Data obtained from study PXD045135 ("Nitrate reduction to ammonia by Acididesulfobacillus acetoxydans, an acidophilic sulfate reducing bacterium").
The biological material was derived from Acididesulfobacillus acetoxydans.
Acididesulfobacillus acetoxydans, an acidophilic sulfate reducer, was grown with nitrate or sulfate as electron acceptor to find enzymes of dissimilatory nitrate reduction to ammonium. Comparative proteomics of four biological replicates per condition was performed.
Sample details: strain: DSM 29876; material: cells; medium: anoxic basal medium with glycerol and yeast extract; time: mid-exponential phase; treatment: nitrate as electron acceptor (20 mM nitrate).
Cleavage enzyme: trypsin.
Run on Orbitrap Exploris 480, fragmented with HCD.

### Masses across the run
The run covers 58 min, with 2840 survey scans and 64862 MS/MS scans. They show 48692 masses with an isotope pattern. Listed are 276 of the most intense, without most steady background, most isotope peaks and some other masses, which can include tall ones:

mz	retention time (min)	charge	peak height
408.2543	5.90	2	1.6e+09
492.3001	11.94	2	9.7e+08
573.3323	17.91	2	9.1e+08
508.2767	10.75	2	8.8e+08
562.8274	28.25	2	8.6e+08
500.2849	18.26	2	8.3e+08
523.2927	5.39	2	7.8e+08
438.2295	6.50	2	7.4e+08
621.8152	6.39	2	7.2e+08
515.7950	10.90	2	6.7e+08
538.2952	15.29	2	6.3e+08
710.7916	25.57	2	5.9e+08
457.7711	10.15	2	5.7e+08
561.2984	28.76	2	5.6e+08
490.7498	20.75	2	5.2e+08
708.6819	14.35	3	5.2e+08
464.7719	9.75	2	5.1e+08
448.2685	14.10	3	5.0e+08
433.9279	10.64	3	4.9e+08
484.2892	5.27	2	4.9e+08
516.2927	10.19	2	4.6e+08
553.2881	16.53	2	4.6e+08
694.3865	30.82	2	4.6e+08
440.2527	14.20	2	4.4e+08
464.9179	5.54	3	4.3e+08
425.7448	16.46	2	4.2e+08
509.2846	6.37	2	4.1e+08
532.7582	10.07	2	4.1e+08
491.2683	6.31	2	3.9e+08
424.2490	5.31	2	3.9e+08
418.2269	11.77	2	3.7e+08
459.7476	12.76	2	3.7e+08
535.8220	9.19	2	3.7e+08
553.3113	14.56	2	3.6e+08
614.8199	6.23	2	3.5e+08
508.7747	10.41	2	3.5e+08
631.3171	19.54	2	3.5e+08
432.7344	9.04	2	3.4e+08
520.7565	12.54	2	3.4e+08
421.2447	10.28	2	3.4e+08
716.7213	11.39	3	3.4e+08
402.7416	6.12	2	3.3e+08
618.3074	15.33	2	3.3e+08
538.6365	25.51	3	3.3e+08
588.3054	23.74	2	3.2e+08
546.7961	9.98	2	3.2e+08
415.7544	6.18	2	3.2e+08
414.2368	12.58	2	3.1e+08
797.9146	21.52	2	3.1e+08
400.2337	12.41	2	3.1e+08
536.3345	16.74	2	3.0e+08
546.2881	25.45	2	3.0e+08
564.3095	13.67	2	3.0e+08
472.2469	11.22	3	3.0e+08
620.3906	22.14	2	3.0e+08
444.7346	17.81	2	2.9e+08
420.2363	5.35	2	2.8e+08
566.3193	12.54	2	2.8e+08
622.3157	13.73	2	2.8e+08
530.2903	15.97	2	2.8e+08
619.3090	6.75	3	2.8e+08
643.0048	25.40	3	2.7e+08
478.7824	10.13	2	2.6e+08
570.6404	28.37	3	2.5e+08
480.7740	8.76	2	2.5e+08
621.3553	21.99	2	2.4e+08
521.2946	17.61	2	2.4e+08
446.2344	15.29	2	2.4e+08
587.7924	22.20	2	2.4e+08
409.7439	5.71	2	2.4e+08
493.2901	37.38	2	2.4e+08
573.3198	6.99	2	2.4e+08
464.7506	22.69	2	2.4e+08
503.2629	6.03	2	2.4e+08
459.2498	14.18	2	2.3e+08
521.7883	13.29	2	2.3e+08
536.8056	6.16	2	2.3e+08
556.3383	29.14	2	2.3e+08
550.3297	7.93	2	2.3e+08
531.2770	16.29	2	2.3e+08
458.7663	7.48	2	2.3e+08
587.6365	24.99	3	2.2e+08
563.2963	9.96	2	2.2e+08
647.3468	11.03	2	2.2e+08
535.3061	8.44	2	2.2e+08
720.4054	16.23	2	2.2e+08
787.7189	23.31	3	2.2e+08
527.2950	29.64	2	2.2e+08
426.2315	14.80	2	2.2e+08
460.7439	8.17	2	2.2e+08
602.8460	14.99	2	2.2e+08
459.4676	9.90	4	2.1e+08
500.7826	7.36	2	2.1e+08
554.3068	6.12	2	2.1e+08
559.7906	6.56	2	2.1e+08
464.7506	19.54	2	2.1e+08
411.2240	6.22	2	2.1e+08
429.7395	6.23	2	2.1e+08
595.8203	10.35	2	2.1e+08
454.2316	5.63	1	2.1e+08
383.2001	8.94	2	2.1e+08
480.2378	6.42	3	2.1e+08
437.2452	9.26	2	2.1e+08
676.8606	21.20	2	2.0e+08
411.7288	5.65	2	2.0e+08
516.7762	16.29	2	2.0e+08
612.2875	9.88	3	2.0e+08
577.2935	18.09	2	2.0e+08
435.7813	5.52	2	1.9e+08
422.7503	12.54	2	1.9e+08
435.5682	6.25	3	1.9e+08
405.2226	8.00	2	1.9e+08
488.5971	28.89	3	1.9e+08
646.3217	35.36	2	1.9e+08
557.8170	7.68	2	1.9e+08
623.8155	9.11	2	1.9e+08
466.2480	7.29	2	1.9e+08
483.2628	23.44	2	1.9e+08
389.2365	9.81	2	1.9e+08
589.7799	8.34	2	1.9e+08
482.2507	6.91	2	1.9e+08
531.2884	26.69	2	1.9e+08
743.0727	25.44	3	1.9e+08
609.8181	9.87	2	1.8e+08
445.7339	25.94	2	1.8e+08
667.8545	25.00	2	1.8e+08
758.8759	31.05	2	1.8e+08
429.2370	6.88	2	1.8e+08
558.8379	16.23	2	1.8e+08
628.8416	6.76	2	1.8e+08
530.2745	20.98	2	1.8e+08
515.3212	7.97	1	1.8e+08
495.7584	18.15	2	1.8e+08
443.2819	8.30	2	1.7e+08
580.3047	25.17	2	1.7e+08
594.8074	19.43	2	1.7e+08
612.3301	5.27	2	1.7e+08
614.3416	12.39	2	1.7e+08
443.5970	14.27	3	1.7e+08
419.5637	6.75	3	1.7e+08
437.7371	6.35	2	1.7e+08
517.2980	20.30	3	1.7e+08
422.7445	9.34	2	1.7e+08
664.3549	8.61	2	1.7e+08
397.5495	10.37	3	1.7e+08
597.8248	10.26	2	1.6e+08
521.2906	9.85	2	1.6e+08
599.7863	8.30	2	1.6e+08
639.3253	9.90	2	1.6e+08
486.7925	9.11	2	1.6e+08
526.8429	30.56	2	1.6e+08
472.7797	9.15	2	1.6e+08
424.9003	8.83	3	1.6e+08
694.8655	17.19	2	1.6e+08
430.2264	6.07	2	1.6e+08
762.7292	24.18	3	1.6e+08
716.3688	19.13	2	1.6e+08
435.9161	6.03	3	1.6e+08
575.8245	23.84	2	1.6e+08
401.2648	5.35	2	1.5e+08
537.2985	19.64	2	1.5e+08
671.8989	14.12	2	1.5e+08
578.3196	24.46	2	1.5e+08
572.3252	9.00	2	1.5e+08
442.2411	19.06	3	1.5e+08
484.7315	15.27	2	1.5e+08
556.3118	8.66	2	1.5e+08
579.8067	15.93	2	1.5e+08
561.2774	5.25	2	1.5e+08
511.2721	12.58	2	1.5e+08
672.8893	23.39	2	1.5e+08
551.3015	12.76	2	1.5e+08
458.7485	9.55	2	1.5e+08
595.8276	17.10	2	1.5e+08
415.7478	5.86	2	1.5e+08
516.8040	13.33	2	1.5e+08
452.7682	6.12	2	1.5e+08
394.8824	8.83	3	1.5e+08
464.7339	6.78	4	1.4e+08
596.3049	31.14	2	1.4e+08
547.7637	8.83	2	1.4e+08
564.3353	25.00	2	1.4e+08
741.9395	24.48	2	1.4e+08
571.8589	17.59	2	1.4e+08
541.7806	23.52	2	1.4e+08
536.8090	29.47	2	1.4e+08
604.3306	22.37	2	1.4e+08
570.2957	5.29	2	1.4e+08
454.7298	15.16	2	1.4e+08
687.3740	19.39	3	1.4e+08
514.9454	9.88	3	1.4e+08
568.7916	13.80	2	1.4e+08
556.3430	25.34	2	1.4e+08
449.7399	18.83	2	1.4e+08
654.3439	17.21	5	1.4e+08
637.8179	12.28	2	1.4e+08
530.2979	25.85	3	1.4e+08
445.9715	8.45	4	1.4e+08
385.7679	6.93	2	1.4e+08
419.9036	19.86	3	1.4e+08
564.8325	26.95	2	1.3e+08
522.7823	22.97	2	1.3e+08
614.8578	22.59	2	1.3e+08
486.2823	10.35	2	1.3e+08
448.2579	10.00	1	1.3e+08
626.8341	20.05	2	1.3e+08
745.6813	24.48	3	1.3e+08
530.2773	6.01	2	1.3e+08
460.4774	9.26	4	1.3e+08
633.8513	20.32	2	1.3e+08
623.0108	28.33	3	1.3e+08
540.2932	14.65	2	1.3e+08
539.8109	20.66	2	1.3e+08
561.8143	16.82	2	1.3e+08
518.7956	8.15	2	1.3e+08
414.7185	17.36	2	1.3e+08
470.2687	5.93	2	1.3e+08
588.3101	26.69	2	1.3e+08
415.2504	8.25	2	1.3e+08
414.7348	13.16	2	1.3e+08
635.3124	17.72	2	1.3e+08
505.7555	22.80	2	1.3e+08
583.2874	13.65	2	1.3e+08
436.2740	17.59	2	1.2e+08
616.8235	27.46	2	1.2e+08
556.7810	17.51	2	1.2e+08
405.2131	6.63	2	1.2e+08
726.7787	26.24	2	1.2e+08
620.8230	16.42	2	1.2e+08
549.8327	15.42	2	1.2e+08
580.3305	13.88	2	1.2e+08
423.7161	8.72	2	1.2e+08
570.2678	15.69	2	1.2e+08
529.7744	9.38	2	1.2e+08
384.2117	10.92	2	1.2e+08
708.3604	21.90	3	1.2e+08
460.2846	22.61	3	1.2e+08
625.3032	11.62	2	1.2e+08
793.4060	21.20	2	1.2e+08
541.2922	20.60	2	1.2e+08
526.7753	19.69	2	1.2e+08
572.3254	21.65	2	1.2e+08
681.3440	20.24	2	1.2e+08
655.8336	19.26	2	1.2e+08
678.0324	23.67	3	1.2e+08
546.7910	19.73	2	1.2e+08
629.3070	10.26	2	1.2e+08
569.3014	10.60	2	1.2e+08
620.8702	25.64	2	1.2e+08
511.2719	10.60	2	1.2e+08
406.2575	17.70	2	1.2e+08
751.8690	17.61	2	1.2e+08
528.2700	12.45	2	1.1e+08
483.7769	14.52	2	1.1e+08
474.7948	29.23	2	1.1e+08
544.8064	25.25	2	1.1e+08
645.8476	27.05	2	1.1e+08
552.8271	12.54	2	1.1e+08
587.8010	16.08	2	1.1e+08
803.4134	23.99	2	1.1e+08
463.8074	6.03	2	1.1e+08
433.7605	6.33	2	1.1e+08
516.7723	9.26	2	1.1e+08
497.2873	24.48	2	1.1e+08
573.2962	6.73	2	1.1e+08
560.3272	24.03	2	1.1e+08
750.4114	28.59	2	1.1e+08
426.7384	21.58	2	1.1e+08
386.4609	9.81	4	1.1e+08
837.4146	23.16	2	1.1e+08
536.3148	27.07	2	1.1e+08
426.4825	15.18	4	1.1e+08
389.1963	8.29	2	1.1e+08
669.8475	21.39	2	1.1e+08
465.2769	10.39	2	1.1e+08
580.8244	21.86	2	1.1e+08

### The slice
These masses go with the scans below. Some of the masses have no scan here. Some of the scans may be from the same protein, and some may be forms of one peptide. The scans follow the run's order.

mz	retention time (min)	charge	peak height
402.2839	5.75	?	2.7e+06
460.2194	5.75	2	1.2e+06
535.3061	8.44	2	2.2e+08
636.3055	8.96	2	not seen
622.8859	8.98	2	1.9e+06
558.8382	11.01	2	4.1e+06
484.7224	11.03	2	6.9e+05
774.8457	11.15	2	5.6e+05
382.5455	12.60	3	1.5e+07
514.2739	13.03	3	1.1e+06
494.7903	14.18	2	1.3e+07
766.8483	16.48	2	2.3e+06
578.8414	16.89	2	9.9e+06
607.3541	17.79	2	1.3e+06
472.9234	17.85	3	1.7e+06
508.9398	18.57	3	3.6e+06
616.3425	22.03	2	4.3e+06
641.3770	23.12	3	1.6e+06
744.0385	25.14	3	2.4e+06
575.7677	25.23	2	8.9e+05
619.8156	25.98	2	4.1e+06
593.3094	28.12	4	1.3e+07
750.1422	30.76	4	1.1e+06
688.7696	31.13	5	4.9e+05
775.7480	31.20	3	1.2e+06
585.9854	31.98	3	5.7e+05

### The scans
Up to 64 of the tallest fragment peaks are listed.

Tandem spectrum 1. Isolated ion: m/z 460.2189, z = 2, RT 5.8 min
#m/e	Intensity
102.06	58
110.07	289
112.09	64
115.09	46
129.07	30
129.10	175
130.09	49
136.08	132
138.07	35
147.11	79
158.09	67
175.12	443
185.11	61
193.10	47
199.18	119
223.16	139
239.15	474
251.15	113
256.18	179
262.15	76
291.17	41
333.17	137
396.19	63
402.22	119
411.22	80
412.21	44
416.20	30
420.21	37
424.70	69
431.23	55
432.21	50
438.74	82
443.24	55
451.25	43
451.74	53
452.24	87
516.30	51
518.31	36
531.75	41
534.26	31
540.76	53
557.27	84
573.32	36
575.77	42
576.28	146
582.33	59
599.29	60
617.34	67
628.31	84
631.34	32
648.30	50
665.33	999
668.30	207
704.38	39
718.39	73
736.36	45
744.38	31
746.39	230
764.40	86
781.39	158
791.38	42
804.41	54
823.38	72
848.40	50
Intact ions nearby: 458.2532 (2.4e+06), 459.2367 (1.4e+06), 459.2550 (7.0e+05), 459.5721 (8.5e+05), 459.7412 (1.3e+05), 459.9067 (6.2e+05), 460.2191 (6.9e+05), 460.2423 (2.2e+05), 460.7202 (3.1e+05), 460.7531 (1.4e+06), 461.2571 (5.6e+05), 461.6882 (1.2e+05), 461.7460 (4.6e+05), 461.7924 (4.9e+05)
Likeliest peptide: AGYAHESGK
Probability correct: 95%
Competing matches: none in contention
From: GTPase Der (der, A0A8S0W3V3)
Ions assigned: 147.11 y1; 291.17 y3; 420.21 y4; 557.27 y5; 628.31 y6; 791.38 y7; 396.19 y7^2; 848.40 y8; 424.70 y8^2; 129.07 b2; 129.10 y1-H2O; 130.09 y1-NH3; 102.06 imm(E); 110.07 imm(H); 136.08 imm(Y)

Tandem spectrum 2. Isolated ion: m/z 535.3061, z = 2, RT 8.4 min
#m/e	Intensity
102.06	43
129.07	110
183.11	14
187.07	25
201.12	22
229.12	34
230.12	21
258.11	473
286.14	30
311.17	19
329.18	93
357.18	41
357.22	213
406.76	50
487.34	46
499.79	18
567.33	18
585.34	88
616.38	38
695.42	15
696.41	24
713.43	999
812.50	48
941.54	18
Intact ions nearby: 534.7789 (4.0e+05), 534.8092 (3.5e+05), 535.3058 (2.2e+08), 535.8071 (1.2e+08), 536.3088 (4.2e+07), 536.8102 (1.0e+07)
Likeliest peptide: AGEVPEAIRK
Probability correct: 99%
Competing matches: none in contention
From: Small ribosomal subunit protein uS5 (rpsE, A0A8S0W1Z3)
Ions assigned: 487.34 y4; 616.38 y5; 713.43 y6; 357.22 y6^2; 812.50 y7; 406.76 y7^2; 941.54 y8; 499.79 y9^2; 129.07 b2; 258.11 b3; 357.18 b4; 695.42 y6-H2O; 696.41 y6-NH3; 230.12 a3; 329.18 a4; 187.07 internal GE; 201.12 internal EV-CO; 229.12 internal EV; 286.14 internal GEV; 567.33 internal PEAIR; 102.06 imm(E)

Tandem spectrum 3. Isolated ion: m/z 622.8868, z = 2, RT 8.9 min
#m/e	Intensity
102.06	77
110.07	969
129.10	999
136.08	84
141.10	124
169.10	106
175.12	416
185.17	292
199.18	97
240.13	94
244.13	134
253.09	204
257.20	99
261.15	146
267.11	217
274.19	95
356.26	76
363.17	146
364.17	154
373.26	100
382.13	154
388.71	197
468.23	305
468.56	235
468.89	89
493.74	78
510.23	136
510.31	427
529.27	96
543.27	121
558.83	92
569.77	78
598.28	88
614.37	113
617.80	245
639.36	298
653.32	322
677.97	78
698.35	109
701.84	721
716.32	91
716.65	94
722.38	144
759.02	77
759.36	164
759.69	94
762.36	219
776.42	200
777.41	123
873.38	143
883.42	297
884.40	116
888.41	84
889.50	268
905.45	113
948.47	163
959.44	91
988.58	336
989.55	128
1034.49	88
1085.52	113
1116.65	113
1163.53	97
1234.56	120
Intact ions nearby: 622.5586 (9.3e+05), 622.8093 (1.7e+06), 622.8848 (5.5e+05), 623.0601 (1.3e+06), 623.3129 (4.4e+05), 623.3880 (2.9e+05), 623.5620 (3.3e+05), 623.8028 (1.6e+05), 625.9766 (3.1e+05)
Likeliest peptide: KKVTTALLENK
Probability correct: 90%
Competing matches: none in contention
From: UPF0251 protein DEACI_1021 (DEACI_1021, A0A8S0W262)
Ions assigned: 261.15 y2; 889.50 y8; 988.58 y9; 1116.65 y10; 558.83 y10^2; 257.20 b2; 356.26 b3; 129.10 y1-H2O; 244.13 y2-NH3; 614.37 precursor-NH3^2; 102.06 imm(E)
Probably mixed in: VLKDHEPEHPAAEEEHEHVVR/4 at m/z 622.56, with 175.12 y1; 274.19 y2; 373.26 y3; 510.31 y4; 722.38 b6; 776.42 y6; 1034.49 y8

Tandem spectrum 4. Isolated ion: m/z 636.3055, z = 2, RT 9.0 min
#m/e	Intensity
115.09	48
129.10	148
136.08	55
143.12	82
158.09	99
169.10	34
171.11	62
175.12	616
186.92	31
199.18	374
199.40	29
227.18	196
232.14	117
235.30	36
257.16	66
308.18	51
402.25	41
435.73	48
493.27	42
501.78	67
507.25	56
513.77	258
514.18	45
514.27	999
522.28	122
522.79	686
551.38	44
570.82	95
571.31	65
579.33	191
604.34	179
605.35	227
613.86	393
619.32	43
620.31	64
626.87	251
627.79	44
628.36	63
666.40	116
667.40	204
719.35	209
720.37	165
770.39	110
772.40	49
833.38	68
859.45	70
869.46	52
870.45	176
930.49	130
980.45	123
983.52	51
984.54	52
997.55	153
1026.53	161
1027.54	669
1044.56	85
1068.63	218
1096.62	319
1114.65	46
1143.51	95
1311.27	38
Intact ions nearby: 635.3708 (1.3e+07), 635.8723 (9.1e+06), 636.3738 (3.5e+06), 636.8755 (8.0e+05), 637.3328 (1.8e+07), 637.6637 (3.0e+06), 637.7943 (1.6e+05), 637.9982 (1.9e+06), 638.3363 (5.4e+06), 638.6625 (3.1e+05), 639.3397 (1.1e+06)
Likeliest peptide: KYFNPDGSSTR
Probability correct: 90%
Competing matches: none in contention
From: Arsenical-resistance protein (DEACI_1453, A0A8S0WG16)
Ions assigned: 175.12 y1; 507.25 y5; 833.38 y8; 980.45 y9; 1143.51 y10; 158.09 y1-NH3; 627.79 precursor-NH3^2; 136.08 imm(Y)

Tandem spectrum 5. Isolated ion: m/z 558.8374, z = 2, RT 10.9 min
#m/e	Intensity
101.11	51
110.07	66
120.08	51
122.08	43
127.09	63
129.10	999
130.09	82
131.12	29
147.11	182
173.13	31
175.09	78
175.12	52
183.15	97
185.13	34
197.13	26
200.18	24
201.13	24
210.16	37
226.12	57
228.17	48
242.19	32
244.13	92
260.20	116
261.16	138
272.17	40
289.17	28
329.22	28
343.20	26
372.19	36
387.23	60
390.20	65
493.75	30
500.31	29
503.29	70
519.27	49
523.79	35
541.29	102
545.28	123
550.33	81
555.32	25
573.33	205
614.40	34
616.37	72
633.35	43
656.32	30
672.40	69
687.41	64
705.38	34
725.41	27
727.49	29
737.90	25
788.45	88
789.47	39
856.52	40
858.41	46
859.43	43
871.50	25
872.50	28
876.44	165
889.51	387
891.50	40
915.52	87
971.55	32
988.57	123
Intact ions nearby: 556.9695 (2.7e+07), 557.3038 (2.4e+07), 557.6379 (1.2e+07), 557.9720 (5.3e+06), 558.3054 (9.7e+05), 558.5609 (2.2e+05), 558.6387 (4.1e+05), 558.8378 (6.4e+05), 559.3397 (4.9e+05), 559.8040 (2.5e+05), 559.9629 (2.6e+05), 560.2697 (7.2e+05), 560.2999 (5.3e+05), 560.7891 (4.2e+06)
Against scan 3, this peptide measures about 128.10 Da lighter. The peaks in common include scan 3's y2, y8 and y9. Shifted by that mass: that scan's b3 to 228.17 (b2 here).
Likeliest peptide: KVTTALLENK
Probability correct: 99%
Competing matches: none in contention
From: UPF0251 protein DEACI_1021 (DEACI_1021, A0A8S0W262)
Ions assigned: 147.11 y1; 261.16 y2; 390.20 y3; 503.29 y4; 616.37 y5; 687.41 y6; 788.45 y7; 889.51 y8; 988.57 y9; 228.17 b2; 329.22 b3; 614.40 b6; 727.49 b7; 856.52 b8; 129.10 y1-H2O; 130.09 y1-NH3; 244.13 y2-NH3; 372.19 y3-H2O; 871.50 y8-H2O; 971.55 y9-NH3; 210.16 b2-H2O; 101.11 a1; 200.18 a2; 550.33 precursor-NH3^2; 387.23 internal TTAL
Probably mixed in: AMDKVPTDIK/2 at m/z 559.30, with 260.20 y2; 545.28 b5; 573.33 y5; 672.40 y6; 858.41 b8; 915.52 y8

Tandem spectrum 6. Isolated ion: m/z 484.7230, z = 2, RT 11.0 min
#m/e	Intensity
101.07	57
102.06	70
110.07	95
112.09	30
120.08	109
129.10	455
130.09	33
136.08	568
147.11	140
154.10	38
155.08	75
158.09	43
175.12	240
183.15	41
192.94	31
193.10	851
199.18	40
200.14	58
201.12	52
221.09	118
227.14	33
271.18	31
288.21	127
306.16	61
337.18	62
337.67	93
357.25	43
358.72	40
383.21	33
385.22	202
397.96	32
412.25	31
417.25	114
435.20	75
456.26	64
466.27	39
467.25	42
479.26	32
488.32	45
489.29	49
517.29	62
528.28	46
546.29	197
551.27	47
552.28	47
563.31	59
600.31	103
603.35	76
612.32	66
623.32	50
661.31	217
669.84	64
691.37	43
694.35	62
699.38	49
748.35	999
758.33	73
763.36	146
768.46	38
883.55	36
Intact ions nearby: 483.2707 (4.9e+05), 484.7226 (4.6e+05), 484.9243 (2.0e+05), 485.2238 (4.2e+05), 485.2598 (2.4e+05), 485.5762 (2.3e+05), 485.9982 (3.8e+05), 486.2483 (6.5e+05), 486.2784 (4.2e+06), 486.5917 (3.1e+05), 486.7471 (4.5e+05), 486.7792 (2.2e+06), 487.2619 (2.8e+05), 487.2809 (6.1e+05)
Likeliest peptide: GYSDEELR
Probability correct: 99%
Competing matches: none in contention
From: Probable septum site-determining protein MinC (minC, A0A8S0WKK3)
Ions assigned: 175.12 y1; 288.21 y2; 417.25 y3; 546.29 y4; 661.31 y5; 748.35 y6; 221.09 b2; 158.09 y1-NH3; 271.18 y2-NH3; 528.28 y4-H2O; 193.10 a2; 102.06 imm(E); 112.09 imm(R-NH3); 136.08 imm(Y)

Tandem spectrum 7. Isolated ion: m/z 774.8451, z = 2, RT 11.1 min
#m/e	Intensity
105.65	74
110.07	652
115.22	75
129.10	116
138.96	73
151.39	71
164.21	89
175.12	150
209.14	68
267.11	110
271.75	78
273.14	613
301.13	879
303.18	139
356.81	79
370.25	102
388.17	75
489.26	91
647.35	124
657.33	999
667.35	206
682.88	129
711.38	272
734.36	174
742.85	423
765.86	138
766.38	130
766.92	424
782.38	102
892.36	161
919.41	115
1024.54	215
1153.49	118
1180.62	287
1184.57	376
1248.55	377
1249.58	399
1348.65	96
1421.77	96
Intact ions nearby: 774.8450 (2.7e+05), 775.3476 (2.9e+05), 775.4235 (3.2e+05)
Likeliest peptide: HYSLEM[Oxidation]DPAGEQR
Probability correct: 90%
Competing matches: none in contention
From: UBA-like (DEACI_1283, A0A8S0Y4Z3)
Ions assigned: 175.12 y1; 303.18 y2; 657.33 y6; 919.41 y8; 1248.55 y11; 301.13 b2; 388.17 b3; 892.36 b7; 273.14 a2; 742.85 precursor-CH4SO^2; 110.07 imm(H)

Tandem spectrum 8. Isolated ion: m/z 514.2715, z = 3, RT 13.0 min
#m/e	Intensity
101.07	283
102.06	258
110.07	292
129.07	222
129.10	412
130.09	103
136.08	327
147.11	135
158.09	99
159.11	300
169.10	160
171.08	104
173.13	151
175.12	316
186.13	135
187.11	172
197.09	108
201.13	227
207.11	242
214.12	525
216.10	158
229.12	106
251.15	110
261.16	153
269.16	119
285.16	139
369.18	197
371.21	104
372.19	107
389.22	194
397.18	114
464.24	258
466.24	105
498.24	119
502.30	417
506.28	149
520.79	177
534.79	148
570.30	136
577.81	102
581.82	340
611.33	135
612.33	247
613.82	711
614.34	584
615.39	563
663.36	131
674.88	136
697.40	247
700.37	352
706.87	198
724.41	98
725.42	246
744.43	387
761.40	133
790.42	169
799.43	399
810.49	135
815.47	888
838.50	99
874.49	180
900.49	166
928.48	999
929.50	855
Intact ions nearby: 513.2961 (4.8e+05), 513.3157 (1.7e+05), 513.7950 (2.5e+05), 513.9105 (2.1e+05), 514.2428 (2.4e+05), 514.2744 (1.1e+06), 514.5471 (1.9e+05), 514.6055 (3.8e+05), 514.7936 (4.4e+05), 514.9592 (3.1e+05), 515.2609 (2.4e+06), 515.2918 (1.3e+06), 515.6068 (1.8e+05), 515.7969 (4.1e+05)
Likeliest peptide: GASVSAGHLM[Oxidation]PTQLR
Probability correct: 99%
Competing matches: none in contention
From: Probable septum site-determining protein MinC (minC, A0A8S0WKK3)
Ions assigned: 175.12 y1; 761.40 y6; 874.49 y7; 506.28 y8^2; 534.79 y9^2; 570.30 y10^2; 613.82 y11^2; 663.36 y12^2; 706.87 y13^2; 129.07 b2; 216.10 b3; 158.09 y1-NH3; 697.40 y6-CH4SO; 810.49 y7-CH4SO; 581.82 y11-CH4SO^2; 674.88 y13-CH4SO^2; 101.07 a2; 110.07 imm(H)
Probably mixed in: VNAELLQNK/2 at m/z 514.79, with 147.11 y1; 214.12 b2; 261.16 y2; 285.16 b3; 389.22 y3; 502.30 y4; 615.39 y5; 744.43 y6; 815.47 y7

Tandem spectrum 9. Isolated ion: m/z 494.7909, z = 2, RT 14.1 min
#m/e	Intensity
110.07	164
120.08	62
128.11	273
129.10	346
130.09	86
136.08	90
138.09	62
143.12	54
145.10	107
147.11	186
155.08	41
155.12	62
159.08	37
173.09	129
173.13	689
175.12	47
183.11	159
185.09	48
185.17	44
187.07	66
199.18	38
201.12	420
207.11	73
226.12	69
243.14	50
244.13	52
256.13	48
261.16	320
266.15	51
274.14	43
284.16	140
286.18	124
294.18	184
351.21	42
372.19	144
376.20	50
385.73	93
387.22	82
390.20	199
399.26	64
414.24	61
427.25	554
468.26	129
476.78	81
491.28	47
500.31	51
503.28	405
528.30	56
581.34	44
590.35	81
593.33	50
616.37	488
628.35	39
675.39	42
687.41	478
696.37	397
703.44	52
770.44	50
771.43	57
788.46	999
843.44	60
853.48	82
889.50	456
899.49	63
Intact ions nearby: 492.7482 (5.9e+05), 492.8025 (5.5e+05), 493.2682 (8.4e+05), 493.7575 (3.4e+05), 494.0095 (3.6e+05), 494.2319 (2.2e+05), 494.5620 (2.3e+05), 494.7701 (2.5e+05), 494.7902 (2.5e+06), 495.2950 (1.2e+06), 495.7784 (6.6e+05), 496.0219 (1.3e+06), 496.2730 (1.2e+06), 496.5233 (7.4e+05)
Against scan 5, the neutral mass is about 128.09 Da lighter. Recurring here: scan 5's y1, y2, y3, y4, y5, y6, y7 and y8. Moved by the same mass: scan 5's b3 to 201.12 (b2 here).
Likeliest peptide: VTTALLENK
Probability correct: 99%
Competing matches: none in contention
From: UPF0251 protein DEACI_1021 (DEACI_1021, A0A8S0W262)
Ions assigned: 147.11 y1; 261.16 y2; 390.20 y3; 503.28 y4; 616.37 y5; 687.41 y6; 788.46 y7; 889.50 y8; 201.12 b2; 129.10 y1-H2O; 130.09 y1-NH3; 244.13 y2-NH3; 372.19 y3-H2O; 243.14 y4-H2O^2; 770.44 y7-H2O; 771.43 y7-NH3; 385.73 y7-H2O^2; 183.11 b2-H2O; 284.16 b3-H2O; 173.13 a2; 145.10 internal TA-CO; 155.08 internal TA-H2O; 173.09 internal TA; 256.13 internal TTA-H2O; 274.14 internal TTA; 286.18 internal TAL; 387.22 internal TTAL; 399.26 internal TALL
Probably mixed in: VRPDIDFK/2 at m/z 495.28, with 294.18 y2; 468.26 b4; 581.34 b5; 696.37 b6; 843.44 b7

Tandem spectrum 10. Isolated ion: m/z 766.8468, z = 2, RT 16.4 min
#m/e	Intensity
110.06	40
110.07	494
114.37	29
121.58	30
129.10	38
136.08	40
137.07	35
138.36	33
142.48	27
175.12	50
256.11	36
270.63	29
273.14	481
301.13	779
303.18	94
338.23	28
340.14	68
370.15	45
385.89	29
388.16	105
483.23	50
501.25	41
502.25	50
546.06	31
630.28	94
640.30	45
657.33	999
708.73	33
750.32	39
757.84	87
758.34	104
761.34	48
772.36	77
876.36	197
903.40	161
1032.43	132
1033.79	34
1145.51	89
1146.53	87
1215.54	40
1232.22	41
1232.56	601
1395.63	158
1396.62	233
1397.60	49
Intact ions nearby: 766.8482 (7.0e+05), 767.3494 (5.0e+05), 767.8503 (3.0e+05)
Against scan 7, the neutral mass is about 16.00 Da lighter. The peaks in common include scan 7's b2, b3, y1, y2 and y6. Moved by the same mass: scan 7's b7 to 876.36, y8 to 903.40, y11 to 1232.56.
Likeliest peptide: HYSLEMDPAGEQR
Probability correct: 99%
Competing matches: none in contention
From: UBA-like (DEACI_1283, A0A8S0Y4Z3)
Ions assigned: 175.12 y1; 303.18 y2; 657.33 y6; 772.36 y7; 903.40 y8; 1032.43 y9; 1145.51 y10; 1232.56 y11; 1395.63 y12; 301.13 b2; 388.16 b3; 501.25 b4; 630.28 b5; 761.34 b6; 876.36 b7; 640.30 y6-NH3; 1215.54 y11-NH3; 370.15 b3-H2O; 483.23 b4-H2O; 273.14 a2; 757.84 precursor-H2O^2; 758.34 precursor-NH3^2; 110.07 imm(H); 136.08 imm(Y)

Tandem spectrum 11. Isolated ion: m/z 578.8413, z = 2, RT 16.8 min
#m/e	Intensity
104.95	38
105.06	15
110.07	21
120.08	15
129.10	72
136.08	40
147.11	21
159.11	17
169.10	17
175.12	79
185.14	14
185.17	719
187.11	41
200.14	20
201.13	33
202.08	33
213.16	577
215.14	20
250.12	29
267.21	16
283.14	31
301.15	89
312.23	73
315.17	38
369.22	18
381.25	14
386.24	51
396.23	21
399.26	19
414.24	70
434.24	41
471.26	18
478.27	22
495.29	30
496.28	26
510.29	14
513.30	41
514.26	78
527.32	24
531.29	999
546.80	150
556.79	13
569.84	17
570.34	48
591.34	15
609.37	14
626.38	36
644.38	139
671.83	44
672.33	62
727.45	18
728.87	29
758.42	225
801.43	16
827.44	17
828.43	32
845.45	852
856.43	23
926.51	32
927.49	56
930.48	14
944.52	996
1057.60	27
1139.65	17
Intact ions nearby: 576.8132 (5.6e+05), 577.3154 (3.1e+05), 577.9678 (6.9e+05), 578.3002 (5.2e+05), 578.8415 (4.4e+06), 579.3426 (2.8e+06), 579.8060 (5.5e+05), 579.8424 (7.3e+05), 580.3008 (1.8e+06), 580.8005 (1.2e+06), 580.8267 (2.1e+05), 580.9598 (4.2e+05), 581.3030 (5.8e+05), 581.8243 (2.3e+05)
Likeliest peptide: VIVSNIPGTTR
Probability correct: 99%
Competing matches: none in contention
From: GTPase Der (der, A0A8S0W3V3)
Ions assigned: 175.12 y1; 434.24 y4; 531.29 y5; 644.38 y6; 758.42 y7; 845.45 y8; 944.52 y9; 1057.60 y10; 213.16 b2; 312.23 b3; 399.26 b4; 513.30 b5; 514.26 y5-NH3; 827.44 y8-H2O; 828.43 y8-NH3; 926.51 y9-H2O; 927.49 y9-NH3; 381.25 b4-H2O; 495.29 b5-H2O; 496.28 b5-NH3; 609.37 b6-NH3; 185.17 a2; 569.84 precursor-H2O^2; 159.11 internal VS-CO; 169.10 internal VS-H2O; 187.11 internal VS; 202.08 internal SN; 283.14 internal VSN-H2O; 301.15 internal VSN; 315.17 internal SNI; 369.22 internal IPGT; 414.24 internal IVSN

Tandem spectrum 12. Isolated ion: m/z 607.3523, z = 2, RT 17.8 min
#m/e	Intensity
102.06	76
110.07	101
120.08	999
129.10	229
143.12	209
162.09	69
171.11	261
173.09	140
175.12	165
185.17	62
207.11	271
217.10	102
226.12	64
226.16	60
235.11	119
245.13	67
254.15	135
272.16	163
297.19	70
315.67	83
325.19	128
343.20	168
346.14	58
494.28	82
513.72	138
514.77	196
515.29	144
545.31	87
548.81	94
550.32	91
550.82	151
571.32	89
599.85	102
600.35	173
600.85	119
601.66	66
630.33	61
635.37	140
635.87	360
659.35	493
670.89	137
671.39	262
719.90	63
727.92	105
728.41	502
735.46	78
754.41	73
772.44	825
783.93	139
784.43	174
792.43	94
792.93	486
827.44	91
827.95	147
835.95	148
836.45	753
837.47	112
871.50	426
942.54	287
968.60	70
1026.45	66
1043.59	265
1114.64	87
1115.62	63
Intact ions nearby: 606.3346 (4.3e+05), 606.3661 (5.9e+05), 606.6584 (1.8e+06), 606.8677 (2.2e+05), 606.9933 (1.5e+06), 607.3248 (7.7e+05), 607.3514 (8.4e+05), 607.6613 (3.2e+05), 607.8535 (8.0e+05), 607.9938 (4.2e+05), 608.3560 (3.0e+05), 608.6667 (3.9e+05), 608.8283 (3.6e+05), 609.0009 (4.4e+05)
Likeliest peptide: VATAVLNEQIR
Probability correct: 99%
Competing matches: none in contention
From: GTPase Der (der, A0A8S0W3V3)
Ions assigned: 175.12 y1; 545.31 y4; 659.35 y5; 772.44 y6; 871.50 y7; 942.54 y8; 1043.59 y9; 171.11 b2; 272.16 b3; 343.20 b4; 548.81 y10-H2O^2; 254.15 b3-H2O; 325.19 b4-H2O; 143.12 a2; 102.06 imm(E)

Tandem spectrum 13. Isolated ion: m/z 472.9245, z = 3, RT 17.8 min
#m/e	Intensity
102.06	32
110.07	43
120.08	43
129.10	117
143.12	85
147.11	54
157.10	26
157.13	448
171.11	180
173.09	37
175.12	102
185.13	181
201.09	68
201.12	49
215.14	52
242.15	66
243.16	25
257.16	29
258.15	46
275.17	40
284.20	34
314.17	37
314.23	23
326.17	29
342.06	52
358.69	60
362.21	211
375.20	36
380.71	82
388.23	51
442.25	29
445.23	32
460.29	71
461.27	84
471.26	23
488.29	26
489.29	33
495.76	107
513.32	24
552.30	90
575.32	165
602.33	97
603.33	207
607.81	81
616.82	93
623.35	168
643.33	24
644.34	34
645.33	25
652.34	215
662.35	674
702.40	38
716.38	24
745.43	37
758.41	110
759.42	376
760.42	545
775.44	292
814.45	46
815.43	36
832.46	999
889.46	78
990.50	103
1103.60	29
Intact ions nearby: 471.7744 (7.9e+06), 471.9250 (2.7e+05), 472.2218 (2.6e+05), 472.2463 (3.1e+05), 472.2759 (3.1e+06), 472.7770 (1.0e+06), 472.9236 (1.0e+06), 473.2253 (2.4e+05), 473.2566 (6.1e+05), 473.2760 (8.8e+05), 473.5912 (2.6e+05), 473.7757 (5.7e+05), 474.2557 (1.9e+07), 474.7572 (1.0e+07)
Likeliest peptide: IAELTEHYSVVR
Probability correct: 99%
Competing matches: none in contention
From: GTPase Der (der, A0A8S0W3V3)
Ions assigned: 175.12 y1; 460.29 y4; 623.35 y5; 380.71 y6^2; 889.46 y7; 445.23 y7^2; 990.50 y8; 495.76 y8^2; 1103.60 y9; 552.30 y9^2; 616.82 y10^2; 652.34 y11^2; 185.13 b2; 314.17 b3; 257.16 y2-NH3; 607.81 y10-H2O^2; 643.33 y11-H2O^2; 157.13 a2; 102.06 imm(E); 110.07 imm(H)
Probably mixed in: ALGVNLAER/2 at m/z 471.77, with 242.15 b3; 375.20 y3; 488.29 y4; 602.33 y5; 758.41 y7

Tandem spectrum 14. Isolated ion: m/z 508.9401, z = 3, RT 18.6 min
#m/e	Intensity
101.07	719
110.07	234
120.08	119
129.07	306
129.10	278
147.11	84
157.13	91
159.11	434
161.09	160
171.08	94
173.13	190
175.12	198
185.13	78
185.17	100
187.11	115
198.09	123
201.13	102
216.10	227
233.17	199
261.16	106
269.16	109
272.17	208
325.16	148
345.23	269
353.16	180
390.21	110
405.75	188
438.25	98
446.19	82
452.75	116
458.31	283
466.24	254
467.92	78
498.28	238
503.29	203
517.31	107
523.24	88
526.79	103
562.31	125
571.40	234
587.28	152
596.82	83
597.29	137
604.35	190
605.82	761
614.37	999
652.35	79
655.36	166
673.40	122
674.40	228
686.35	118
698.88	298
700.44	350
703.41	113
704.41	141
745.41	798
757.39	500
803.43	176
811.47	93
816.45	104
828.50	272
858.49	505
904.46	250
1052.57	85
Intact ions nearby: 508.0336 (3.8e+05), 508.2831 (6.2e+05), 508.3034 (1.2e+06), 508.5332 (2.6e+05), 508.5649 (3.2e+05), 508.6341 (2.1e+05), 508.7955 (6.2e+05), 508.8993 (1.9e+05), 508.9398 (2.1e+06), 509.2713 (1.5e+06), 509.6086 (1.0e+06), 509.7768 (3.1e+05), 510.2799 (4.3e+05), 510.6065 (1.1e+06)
Against scan 8, this peptide measures about 15.99 Da lighter. The peaks in common include that scan's b2, b3 and y1. Shifted by that mass, divided by the ion's charge: scan 8's y6 to 745.41, y7 to 858.49, y8^2 to 498.28, y9^2 to 526.79, y10^2 to 562.31.
Likeliest peptide: GASVSAGHLMPTQLR
Probability correct: 99%
Competing matches: none in contention
From: Probable septum site-determining protein MinC (minC, A0A8S0WKK3)
Ions assigned: 175.12 y1; 517.31 y4; 614.37 y5; 745.41 y6; 858.49 y7; 498.28 y8^2; 1052.57 y9; 526.79 y9^2; 562.31 y10^2; 605.82 y11^2; 655.36 y12^2; 698.88 y13^2; 129.07 b2; 216.10 b3; 596.82 y11-H2O^2; 198.09 b3-H2O; 325.16 b8-H2O^2; 101.07 a2; 159.11 internal SV-CO; 187.11 internal SV; 353.16 internal SAGH; 110.07 imm(H)

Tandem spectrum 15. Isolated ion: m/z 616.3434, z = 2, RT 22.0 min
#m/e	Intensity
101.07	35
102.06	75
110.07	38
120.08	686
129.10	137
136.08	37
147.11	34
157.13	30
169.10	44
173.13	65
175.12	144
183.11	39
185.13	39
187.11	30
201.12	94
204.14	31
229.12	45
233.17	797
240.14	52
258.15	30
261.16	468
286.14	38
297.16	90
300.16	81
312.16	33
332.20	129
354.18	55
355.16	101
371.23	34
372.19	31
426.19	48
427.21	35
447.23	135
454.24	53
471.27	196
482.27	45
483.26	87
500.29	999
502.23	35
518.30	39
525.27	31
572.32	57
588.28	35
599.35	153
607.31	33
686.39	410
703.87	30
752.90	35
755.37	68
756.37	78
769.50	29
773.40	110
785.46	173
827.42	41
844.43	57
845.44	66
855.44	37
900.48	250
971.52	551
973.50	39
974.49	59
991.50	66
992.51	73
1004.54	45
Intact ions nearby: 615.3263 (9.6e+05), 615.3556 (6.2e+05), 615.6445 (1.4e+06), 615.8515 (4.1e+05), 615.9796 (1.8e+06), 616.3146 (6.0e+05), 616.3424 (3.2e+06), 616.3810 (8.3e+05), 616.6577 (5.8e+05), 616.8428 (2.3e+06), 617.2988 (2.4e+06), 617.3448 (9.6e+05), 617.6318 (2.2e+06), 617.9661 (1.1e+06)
Likeliest peptide: FLADVSVPAANK
Probability correct: 99%
Competing matches: none in contention
From: ParE toxin of type II toxin-antitoxin system, parDE (DEACI_1998, A0A8S0X665)
Ions assigned: 147.11 y1; 500.29 y5; 599.35 y6; 686.39 y7; 785.46 y8; 261.16 b2; 332.20 b3; 447.23 b4; 900.48 b9; 971.52 b10; 129.10 y1-H2O; 483.26 y5-NH3; 233.17 a2; 157.13 internal LA-CO; 169.10 internal PA; 185.13 internal LA; 187.11 internal VS; 240.14 internal PAA; 300.16 internal LAD; 354.18 internal PAAN; 120.08 imm(F)
Probably mixed in: LSEPAQEVFASNTPAQR/3 at m/z 615.64, with 175.12 y1; 201.12 b2; 471.27 y4; 572.32 y5; 773.40 y7; 844.43 y8; 991.50 y9

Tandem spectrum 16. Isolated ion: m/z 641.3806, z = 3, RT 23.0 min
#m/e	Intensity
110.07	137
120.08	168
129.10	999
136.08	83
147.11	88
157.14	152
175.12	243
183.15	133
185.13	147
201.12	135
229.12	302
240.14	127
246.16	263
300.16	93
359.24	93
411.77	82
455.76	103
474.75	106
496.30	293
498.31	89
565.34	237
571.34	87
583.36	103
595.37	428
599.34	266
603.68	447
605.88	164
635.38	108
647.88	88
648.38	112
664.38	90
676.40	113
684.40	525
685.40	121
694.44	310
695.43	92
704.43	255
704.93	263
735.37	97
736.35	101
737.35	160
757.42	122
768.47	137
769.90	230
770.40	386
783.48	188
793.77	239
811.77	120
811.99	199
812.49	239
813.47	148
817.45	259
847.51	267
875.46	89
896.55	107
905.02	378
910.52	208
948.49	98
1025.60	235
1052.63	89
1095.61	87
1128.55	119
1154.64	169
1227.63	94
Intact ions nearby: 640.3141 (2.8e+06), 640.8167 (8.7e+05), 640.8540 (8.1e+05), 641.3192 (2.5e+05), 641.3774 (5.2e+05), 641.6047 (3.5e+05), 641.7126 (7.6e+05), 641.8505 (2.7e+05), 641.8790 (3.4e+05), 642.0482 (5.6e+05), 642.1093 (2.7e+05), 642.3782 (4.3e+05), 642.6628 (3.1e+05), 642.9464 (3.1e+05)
Likeliest peptide: IDASKLELTEKVVHIAR
Probability correct: 99%
Competing matches: none in contention
From: Small ribosomal subunit protein uS5 (rpsE, A0A8S0W1Z3)
Ions assigned: 175.12 y1; 246.16 y2; 359.24 y3; 496.30 y4; 595.37 y5; 694.44 y6; 411.77 y7^2; 1052.63 y9; 583.36 y10^2; 647.88 y11^2; 704.43 y12^2; 768.47 y13^2; 811.99 y14^2; 847.51 y15^2; 565.34 y15^3; 905.02 y16^2; 603.68 y16^3; 229.12 b2; 300.16 b3; 757.42 b7; 664.38 b12^2; 201.12 a2; 635.38 precursor-H2O^3; 110.07 imm(H); 648.38 y11^2 13C; 704.93 y12^2 13C; 812.49 y14^2 13C
Probably mixed in: KEEIVPILDAR/2 at m/z 641.88, with 599.34 b5; 783.48 y7; 1025.60 y9; 1154.64 y10

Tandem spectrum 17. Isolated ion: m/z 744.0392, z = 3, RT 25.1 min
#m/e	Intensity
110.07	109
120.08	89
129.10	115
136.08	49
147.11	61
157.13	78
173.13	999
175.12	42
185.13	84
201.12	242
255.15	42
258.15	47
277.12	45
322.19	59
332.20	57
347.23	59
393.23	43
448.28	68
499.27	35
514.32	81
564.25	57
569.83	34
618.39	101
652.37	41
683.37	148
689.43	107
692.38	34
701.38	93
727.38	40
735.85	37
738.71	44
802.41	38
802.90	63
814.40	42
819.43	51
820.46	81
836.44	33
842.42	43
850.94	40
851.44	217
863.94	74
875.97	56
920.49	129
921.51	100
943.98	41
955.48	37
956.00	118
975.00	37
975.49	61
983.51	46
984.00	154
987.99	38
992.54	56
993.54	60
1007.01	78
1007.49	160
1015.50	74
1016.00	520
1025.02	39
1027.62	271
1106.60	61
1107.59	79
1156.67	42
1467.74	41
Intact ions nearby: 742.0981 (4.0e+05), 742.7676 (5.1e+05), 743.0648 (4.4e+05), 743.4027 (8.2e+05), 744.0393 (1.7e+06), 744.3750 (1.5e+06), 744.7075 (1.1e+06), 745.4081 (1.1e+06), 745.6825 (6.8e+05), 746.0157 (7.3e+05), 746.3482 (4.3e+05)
Likeliest peptide: SLGSANPHNM[Oxidation]VNATMAGLTSLK
Probability correct: 99%
Competing matches: none in contention
From: Small ribosomal subunit protein uS5 (rpsE, A0A8S0W1Z3)
Ions assigned: 147.11 y1; 347.23 y3; 448.28 y4; 618.39 y6; 689.43 y7; 820.46 y8; 921.51 y9; 992.54 y10; 1106.60 y11; 802.41 y15^2; 850.94 y16^2; 1015.50 y20^2; 201.12 b2; 258.15 b3; 129.10 y1-H2O; 842.42 y16-NH3^2; 983.51 y20-CH4SO^2; 173.13 a2; 110.07 imm(H)

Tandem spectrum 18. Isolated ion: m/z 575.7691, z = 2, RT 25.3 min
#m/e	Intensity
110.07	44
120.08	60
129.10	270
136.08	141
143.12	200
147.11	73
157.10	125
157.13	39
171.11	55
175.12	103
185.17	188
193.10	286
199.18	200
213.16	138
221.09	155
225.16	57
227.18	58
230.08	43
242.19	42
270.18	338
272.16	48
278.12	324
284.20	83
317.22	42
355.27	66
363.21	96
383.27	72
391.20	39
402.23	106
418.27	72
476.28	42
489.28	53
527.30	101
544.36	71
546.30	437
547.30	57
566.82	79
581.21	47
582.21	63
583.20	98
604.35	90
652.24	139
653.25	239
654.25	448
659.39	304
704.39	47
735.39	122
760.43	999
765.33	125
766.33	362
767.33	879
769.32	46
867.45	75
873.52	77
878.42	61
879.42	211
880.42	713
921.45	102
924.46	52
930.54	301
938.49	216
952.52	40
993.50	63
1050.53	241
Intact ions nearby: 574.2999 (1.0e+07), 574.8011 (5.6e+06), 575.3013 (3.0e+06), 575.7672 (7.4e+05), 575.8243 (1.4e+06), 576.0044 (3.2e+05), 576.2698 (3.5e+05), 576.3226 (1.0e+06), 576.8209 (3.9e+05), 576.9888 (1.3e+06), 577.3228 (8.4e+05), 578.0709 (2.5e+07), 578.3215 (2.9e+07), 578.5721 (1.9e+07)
Likeliest peptide: DNGEMWTGLK
Probability correct: 90%
Competing matches: none in contention
From: UBA-like (DEACI_1283, A0A8S0Y4Z3)
Ions assigned: 147.11 y1; 317.22 y3; 418.27 y4; 604.35 y5; 735.39 y6; 921.45 y8; 230.08 b2; 129.10 y1-H2O; 242.19 y2-H2O
Probably mixed in: GYGITLGNSLR/2 at m/z 575.82, with 175.12 y1; 221.09 b2; 278.12 b3; 391.20 b4; 489.28 y4; 546.30 y5; 659.39 y6; 760.43 y7; 873.52 y8; 930.54 y9

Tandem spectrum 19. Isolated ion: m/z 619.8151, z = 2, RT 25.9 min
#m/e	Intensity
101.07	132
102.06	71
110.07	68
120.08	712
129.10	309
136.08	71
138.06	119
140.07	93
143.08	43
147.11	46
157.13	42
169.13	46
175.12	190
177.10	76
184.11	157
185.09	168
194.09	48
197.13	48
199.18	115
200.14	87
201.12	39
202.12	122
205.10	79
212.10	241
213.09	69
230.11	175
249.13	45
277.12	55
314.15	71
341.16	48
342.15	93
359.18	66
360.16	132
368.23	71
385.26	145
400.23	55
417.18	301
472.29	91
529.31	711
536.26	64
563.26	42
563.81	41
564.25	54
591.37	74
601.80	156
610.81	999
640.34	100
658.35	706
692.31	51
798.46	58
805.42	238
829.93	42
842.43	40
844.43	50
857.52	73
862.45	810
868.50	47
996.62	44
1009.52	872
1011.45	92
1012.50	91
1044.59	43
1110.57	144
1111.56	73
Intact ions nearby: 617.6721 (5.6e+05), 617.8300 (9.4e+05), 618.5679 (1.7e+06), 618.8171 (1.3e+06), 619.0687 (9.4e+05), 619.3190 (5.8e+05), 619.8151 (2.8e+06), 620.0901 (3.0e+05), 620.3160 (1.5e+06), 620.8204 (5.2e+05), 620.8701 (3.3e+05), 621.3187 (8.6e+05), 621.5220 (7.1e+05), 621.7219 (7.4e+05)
Likeliest peptide: QTFGFEGSPLR
Probability correct: 99%
Competing matches: none in contention
From: GTPase Der (der, A0A8S0W3V3)
Ions assigned: 175.12 y1; 385.26 y3; 472.29 y4; 529.31 y5; 658.35 y6; 805.42 y7; 862.45 y8; 1009.52 y9; 1110.57 y10; 230.11 b2; 368.23 y3-NH3; 640.34 y6-H2O; 844.43 y8-H2O; 212.10 b2-H2O; 213.09 b2-NH3; 359.18 b3-H2O; 360.16 b3-NH3; 417.18 b4-NH3; 563.26 b5-H2O; 564.25 b5-NH3; 692.31 b6-H2O; 101.07 a1; 202.12 a2; 610.81 precursor-H2O^2; 177.10 internal FG-CO; 185.09 internal SP; 205.10 internal FG; 249.13 internal TF; 277.12 internal FE; 102.06 imm(E); 120.08 imm(F)

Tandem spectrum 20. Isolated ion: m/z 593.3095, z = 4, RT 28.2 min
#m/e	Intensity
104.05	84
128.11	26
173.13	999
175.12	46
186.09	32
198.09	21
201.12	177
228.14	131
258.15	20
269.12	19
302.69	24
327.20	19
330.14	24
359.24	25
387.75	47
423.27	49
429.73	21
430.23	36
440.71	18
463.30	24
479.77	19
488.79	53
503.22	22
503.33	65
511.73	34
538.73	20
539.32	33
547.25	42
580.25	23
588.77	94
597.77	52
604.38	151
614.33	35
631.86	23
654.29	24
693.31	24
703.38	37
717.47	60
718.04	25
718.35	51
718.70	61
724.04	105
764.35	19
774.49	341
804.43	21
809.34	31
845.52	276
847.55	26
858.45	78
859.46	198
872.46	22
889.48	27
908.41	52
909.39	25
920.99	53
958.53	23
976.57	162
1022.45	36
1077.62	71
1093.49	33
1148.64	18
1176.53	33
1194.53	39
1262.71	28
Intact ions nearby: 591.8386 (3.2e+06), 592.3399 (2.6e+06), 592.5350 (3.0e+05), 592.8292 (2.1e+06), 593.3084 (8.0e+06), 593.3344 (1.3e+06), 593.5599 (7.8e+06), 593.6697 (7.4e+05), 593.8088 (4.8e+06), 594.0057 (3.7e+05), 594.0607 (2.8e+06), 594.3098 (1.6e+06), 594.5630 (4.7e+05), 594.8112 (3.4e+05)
Against scan 17, the neutral mass is about 140.11 Da heavier. The peaks in common include scan 17's b2 and b3. Shifted by that mass, divided by the ion's charge: scan 17's y15^2 to 872.46 (y16^2 here), y16^2 to 920.99 (y17^2 here).
Likeliest peptide: SLGSANPHNMVNATMAGLTSLKR
Probability correct: 99%
Competing matches: none in contention
From: Small ribosomal subunit protein uS5 (rpsE, A0A8S0W1Z3)
Ions assigned: 175.12 y1; 503.33 y4; 604.38 y5; 302.69 y5^2; 717.47 y6; 359.24 y6^2; 774.49 y7; 387.75 y7^2; 845.52 y8; 423.27 y8^2; 976.57 y9; 488.79 y9^2; 1077.62 y10; 1148.64 y11; 631.86 y12^2; 872.46 y16^2; 920.99 y17^2; 614.33 y17^3; 724.04 y21^3; 201.12 b2; 258.15 b3; 173.13 a2; 186.09 internal AN; 330.14 internal GSAN; 693.31 internal PHNMVN; 104.05 imm(M)

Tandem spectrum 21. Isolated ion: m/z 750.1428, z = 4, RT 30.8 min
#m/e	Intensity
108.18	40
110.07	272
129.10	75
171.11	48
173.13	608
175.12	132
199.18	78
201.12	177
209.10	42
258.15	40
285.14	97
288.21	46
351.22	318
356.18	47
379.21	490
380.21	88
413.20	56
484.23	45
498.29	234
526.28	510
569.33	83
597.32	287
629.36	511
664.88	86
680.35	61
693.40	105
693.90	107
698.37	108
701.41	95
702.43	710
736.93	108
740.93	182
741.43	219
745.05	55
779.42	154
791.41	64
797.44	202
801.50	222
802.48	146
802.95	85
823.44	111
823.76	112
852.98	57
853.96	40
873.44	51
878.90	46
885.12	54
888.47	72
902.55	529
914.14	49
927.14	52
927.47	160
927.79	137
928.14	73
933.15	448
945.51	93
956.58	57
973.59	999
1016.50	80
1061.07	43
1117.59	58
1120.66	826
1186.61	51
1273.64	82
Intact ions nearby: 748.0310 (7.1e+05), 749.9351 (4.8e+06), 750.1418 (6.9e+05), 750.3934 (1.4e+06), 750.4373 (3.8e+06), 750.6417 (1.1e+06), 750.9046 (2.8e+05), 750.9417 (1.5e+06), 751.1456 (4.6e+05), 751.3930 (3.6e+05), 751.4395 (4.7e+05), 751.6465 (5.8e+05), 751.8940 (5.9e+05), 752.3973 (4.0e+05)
Relative to scan 20, the neutral mass is about 627.33 Da heavier. Recurring here: scan 20's b2 and b3. Moved by the same mass, divided by the ion's charge: scan 20's y7^2 to 701.41 (y13^2 here), y8^2 to 736.93 (y14^2 here), y12^2 to 945.51 (y18^2 here), y17^3 to 823.44 (y23^3 here), y21^3 to 933.15 (y27^3 here).
Likeliest peptide: SLGSANPHNMVNATMAGLTSLKRAEEVAK
Probability correct: 90%
Competing matches: none in contention
From: Small ribosomal subunit protein uS5 (rpsE, A0A8S0W1Z3)
Ions assigned: 701.41 y13^2; 736.93 y14^2; 852.98 y16^2; 945.51 y18^2; 1117.59 y21^2; 823.44 y23^3; 885.12 y25^3; 914.14 y26^3; 933.15 y27^3; 201.12 b2; 258.15 b3; 927.47 b27^3; 129.10 y1-H2O; 173.13 a2; 110.07 imm(H)
Probably mixed in: LGAHFATVPFAVLR/2 at m/z 749.93, with 171.11 b2; 175.12 y1; 288.21 y2; 379.21 b4; 526.28 b5; 597.32 b6; 698.37 b7; 702.43 y6; 797.44 b8; 801.50 y7; 902.55 y8; 973.59 y9; 1120.66 y10

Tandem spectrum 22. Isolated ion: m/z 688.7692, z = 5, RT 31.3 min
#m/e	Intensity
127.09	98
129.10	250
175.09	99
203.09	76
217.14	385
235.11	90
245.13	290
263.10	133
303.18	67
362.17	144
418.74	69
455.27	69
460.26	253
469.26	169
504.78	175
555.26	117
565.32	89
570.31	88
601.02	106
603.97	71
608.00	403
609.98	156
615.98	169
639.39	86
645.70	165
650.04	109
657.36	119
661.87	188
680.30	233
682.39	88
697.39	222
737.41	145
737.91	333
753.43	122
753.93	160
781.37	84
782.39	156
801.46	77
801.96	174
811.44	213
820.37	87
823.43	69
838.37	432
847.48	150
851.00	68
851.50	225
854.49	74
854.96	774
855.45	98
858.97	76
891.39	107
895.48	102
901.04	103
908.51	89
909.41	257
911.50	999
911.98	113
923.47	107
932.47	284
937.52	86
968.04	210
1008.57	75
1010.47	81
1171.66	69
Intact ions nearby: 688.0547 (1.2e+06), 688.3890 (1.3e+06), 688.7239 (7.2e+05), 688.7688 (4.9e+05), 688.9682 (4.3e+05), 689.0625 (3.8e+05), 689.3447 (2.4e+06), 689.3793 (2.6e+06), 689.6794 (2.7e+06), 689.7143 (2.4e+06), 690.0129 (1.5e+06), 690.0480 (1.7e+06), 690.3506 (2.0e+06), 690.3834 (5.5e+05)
Likeliest peptide: unknown

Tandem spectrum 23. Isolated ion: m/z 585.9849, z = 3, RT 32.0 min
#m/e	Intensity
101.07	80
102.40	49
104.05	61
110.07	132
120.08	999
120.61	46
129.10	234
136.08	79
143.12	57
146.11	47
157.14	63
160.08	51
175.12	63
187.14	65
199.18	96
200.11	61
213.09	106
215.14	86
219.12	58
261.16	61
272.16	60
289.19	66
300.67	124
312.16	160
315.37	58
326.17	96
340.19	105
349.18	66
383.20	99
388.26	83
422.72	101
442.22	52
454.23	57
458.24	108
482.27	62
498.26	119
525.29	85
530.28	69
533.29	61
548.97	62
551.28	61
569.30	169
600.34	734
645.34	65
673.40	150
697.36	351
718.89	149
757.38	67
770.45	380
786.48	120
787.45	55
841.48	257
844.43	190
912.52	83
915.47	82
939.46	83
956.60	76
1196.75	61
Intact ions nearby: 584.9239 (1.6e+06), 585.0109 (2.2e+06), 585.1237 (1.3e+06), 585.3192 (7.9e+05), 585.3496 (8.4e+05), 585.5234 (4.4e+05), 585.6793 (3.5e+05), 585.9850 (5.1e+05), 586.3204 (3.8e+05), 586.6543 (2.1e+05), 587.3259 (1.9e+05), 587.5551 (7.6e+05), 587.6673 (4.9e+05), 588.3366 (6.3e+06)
Likeliest peptide: SPEIAAQFAAGLPDVAAK
Probability correct: 98%
Competing matches: none in contention
From: Uncharacterized ArCR, COG2043 (DEACI_0882, A0A8S0X3M8)
Ions assigned: 289.19 y3; 388.26 y4; 600.34 y6; 300.67 y6^2; 770.45 y8; 841.48 y9; 912.52 y10; 498.26 b5; 569.30 b6; 697.36 b7; 844.43 b8; 915.47 b9; 129.10 y1-H2O; 272.16 y3-NH3; 551.28 b6-H2O; 200.11 internal AQ; 213.09 internal PD; 219.12 internal FA; 312.16 internal PDV; 326.17 internal LPD; 340.19 internal PEI; 383.20 internal GLPD; 454.23 internal PDVAA; 482.27 internal PEIAA; 101.07 imm(Q); 120.08 imm(F)

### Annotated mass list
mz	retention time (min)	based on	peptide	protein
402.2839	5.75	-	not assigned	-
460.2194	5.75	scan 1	AGYAHESGK	der
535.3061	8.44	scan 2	AGEVPEAIRK	rpsE
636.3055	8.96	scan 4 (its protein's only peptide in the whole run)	KYFNPDGSSTR	Arsenical-resistance protein (A0A8S0WG16) (rests on one peptide)
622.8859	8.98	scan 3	KKVTTALLENK	UPF0251 protein DEACI_1021 (A0A8S0W262)
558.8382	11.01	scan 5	KVTTALLENK	UPF0251 protein DEACI_1021 (A0A8S0W262)
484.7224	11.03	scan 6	GYSDEELR	minC
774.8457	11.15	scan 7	HYSLEM[Oxidation]DPAGEQR	UBA-like (A0A8S0Y4Z3)
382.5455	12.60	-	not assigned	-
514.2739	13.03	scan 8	GASVSAGHLM[Oxidation]PTQLR	minC
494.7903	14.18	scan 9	VTTALLENK	UPF0251 protein DEACI_1021 (A0A8S0W262)
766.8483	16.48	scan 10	HYSLEMDPAGEQR	UBA-like (A0A8S0Y4Z3)
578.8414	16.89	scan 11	VIVSNIPGTTR	der
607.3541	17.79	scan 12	VATAVLNEQIR	der
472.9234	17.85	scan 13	IAELTEHYSVVR	der
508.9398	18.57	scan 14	GASVSAGHLMPTQLR	minC
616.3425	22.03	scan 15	FLADVSVPAANK	ParE toxin of type II toxin-antitoxin system, parDE (A0A8S0X665)
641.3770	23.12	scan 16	IDASKLELTEKVVHIAR	rpsE
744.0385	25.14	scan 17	SLGSANPHNM[Oxidation]VNATMAGLTSLK	rpsE
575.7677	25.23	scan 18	DNGEMWTGLK	UBA-like (A0A8S0Y4Z3)
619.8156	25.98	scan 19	QTFGFEGSPLR	der
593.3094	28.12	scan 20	SLGSANPHNMVNATMAGLTSLKR	rpsE
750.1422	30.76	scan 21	SLGSANPHNMVNATMAGLTSLKRAEEVAK	rpsE
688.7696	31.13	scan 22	not assigned	-
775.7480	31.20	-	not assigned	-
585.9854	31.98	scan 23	SPEIAAQFAAGLPDVAAK	Uncharacterized ArCR, COG2043 (A0A8S0X3M8)

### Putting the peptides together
- Scans 1, 11, 12, 13 and 19: 5 peptides of GTPase Der (der, A0A8S0W3V3). These scans cover residues 206-216, 244-255, 284-292, 359-369 and 424-434 of its 445 residues.
- Scans 2, 16, 17, 20 and 21: 5 peptides of Small ribosomal subunit protein uS5 (rpsE, A0A8S0W1Z3). These scans cover residues 4-20, 53-62 and 127-155 of its 166 residues.
- Scans 3, 5 and 9: 3 peptides of UPF0251 protein DEACI_1021 (DEACI_1021, A0A8S0W262). These scans cover residues 76-86 of its 162 residues.
- Scans 6, 8 and 14: 2 peptides of Probable septum site-determining protein MinC (minC, A0A8S0WKK3). These scans cover residues 57-64 and 167-181 of its 224 residues.
- Scans 7, 10 and 18: 2 peptides of UBA-like (DEACI_1283, A0A8S0Y4Z3). These scans cover residues 58-67 and 123-135 of its 149 residues.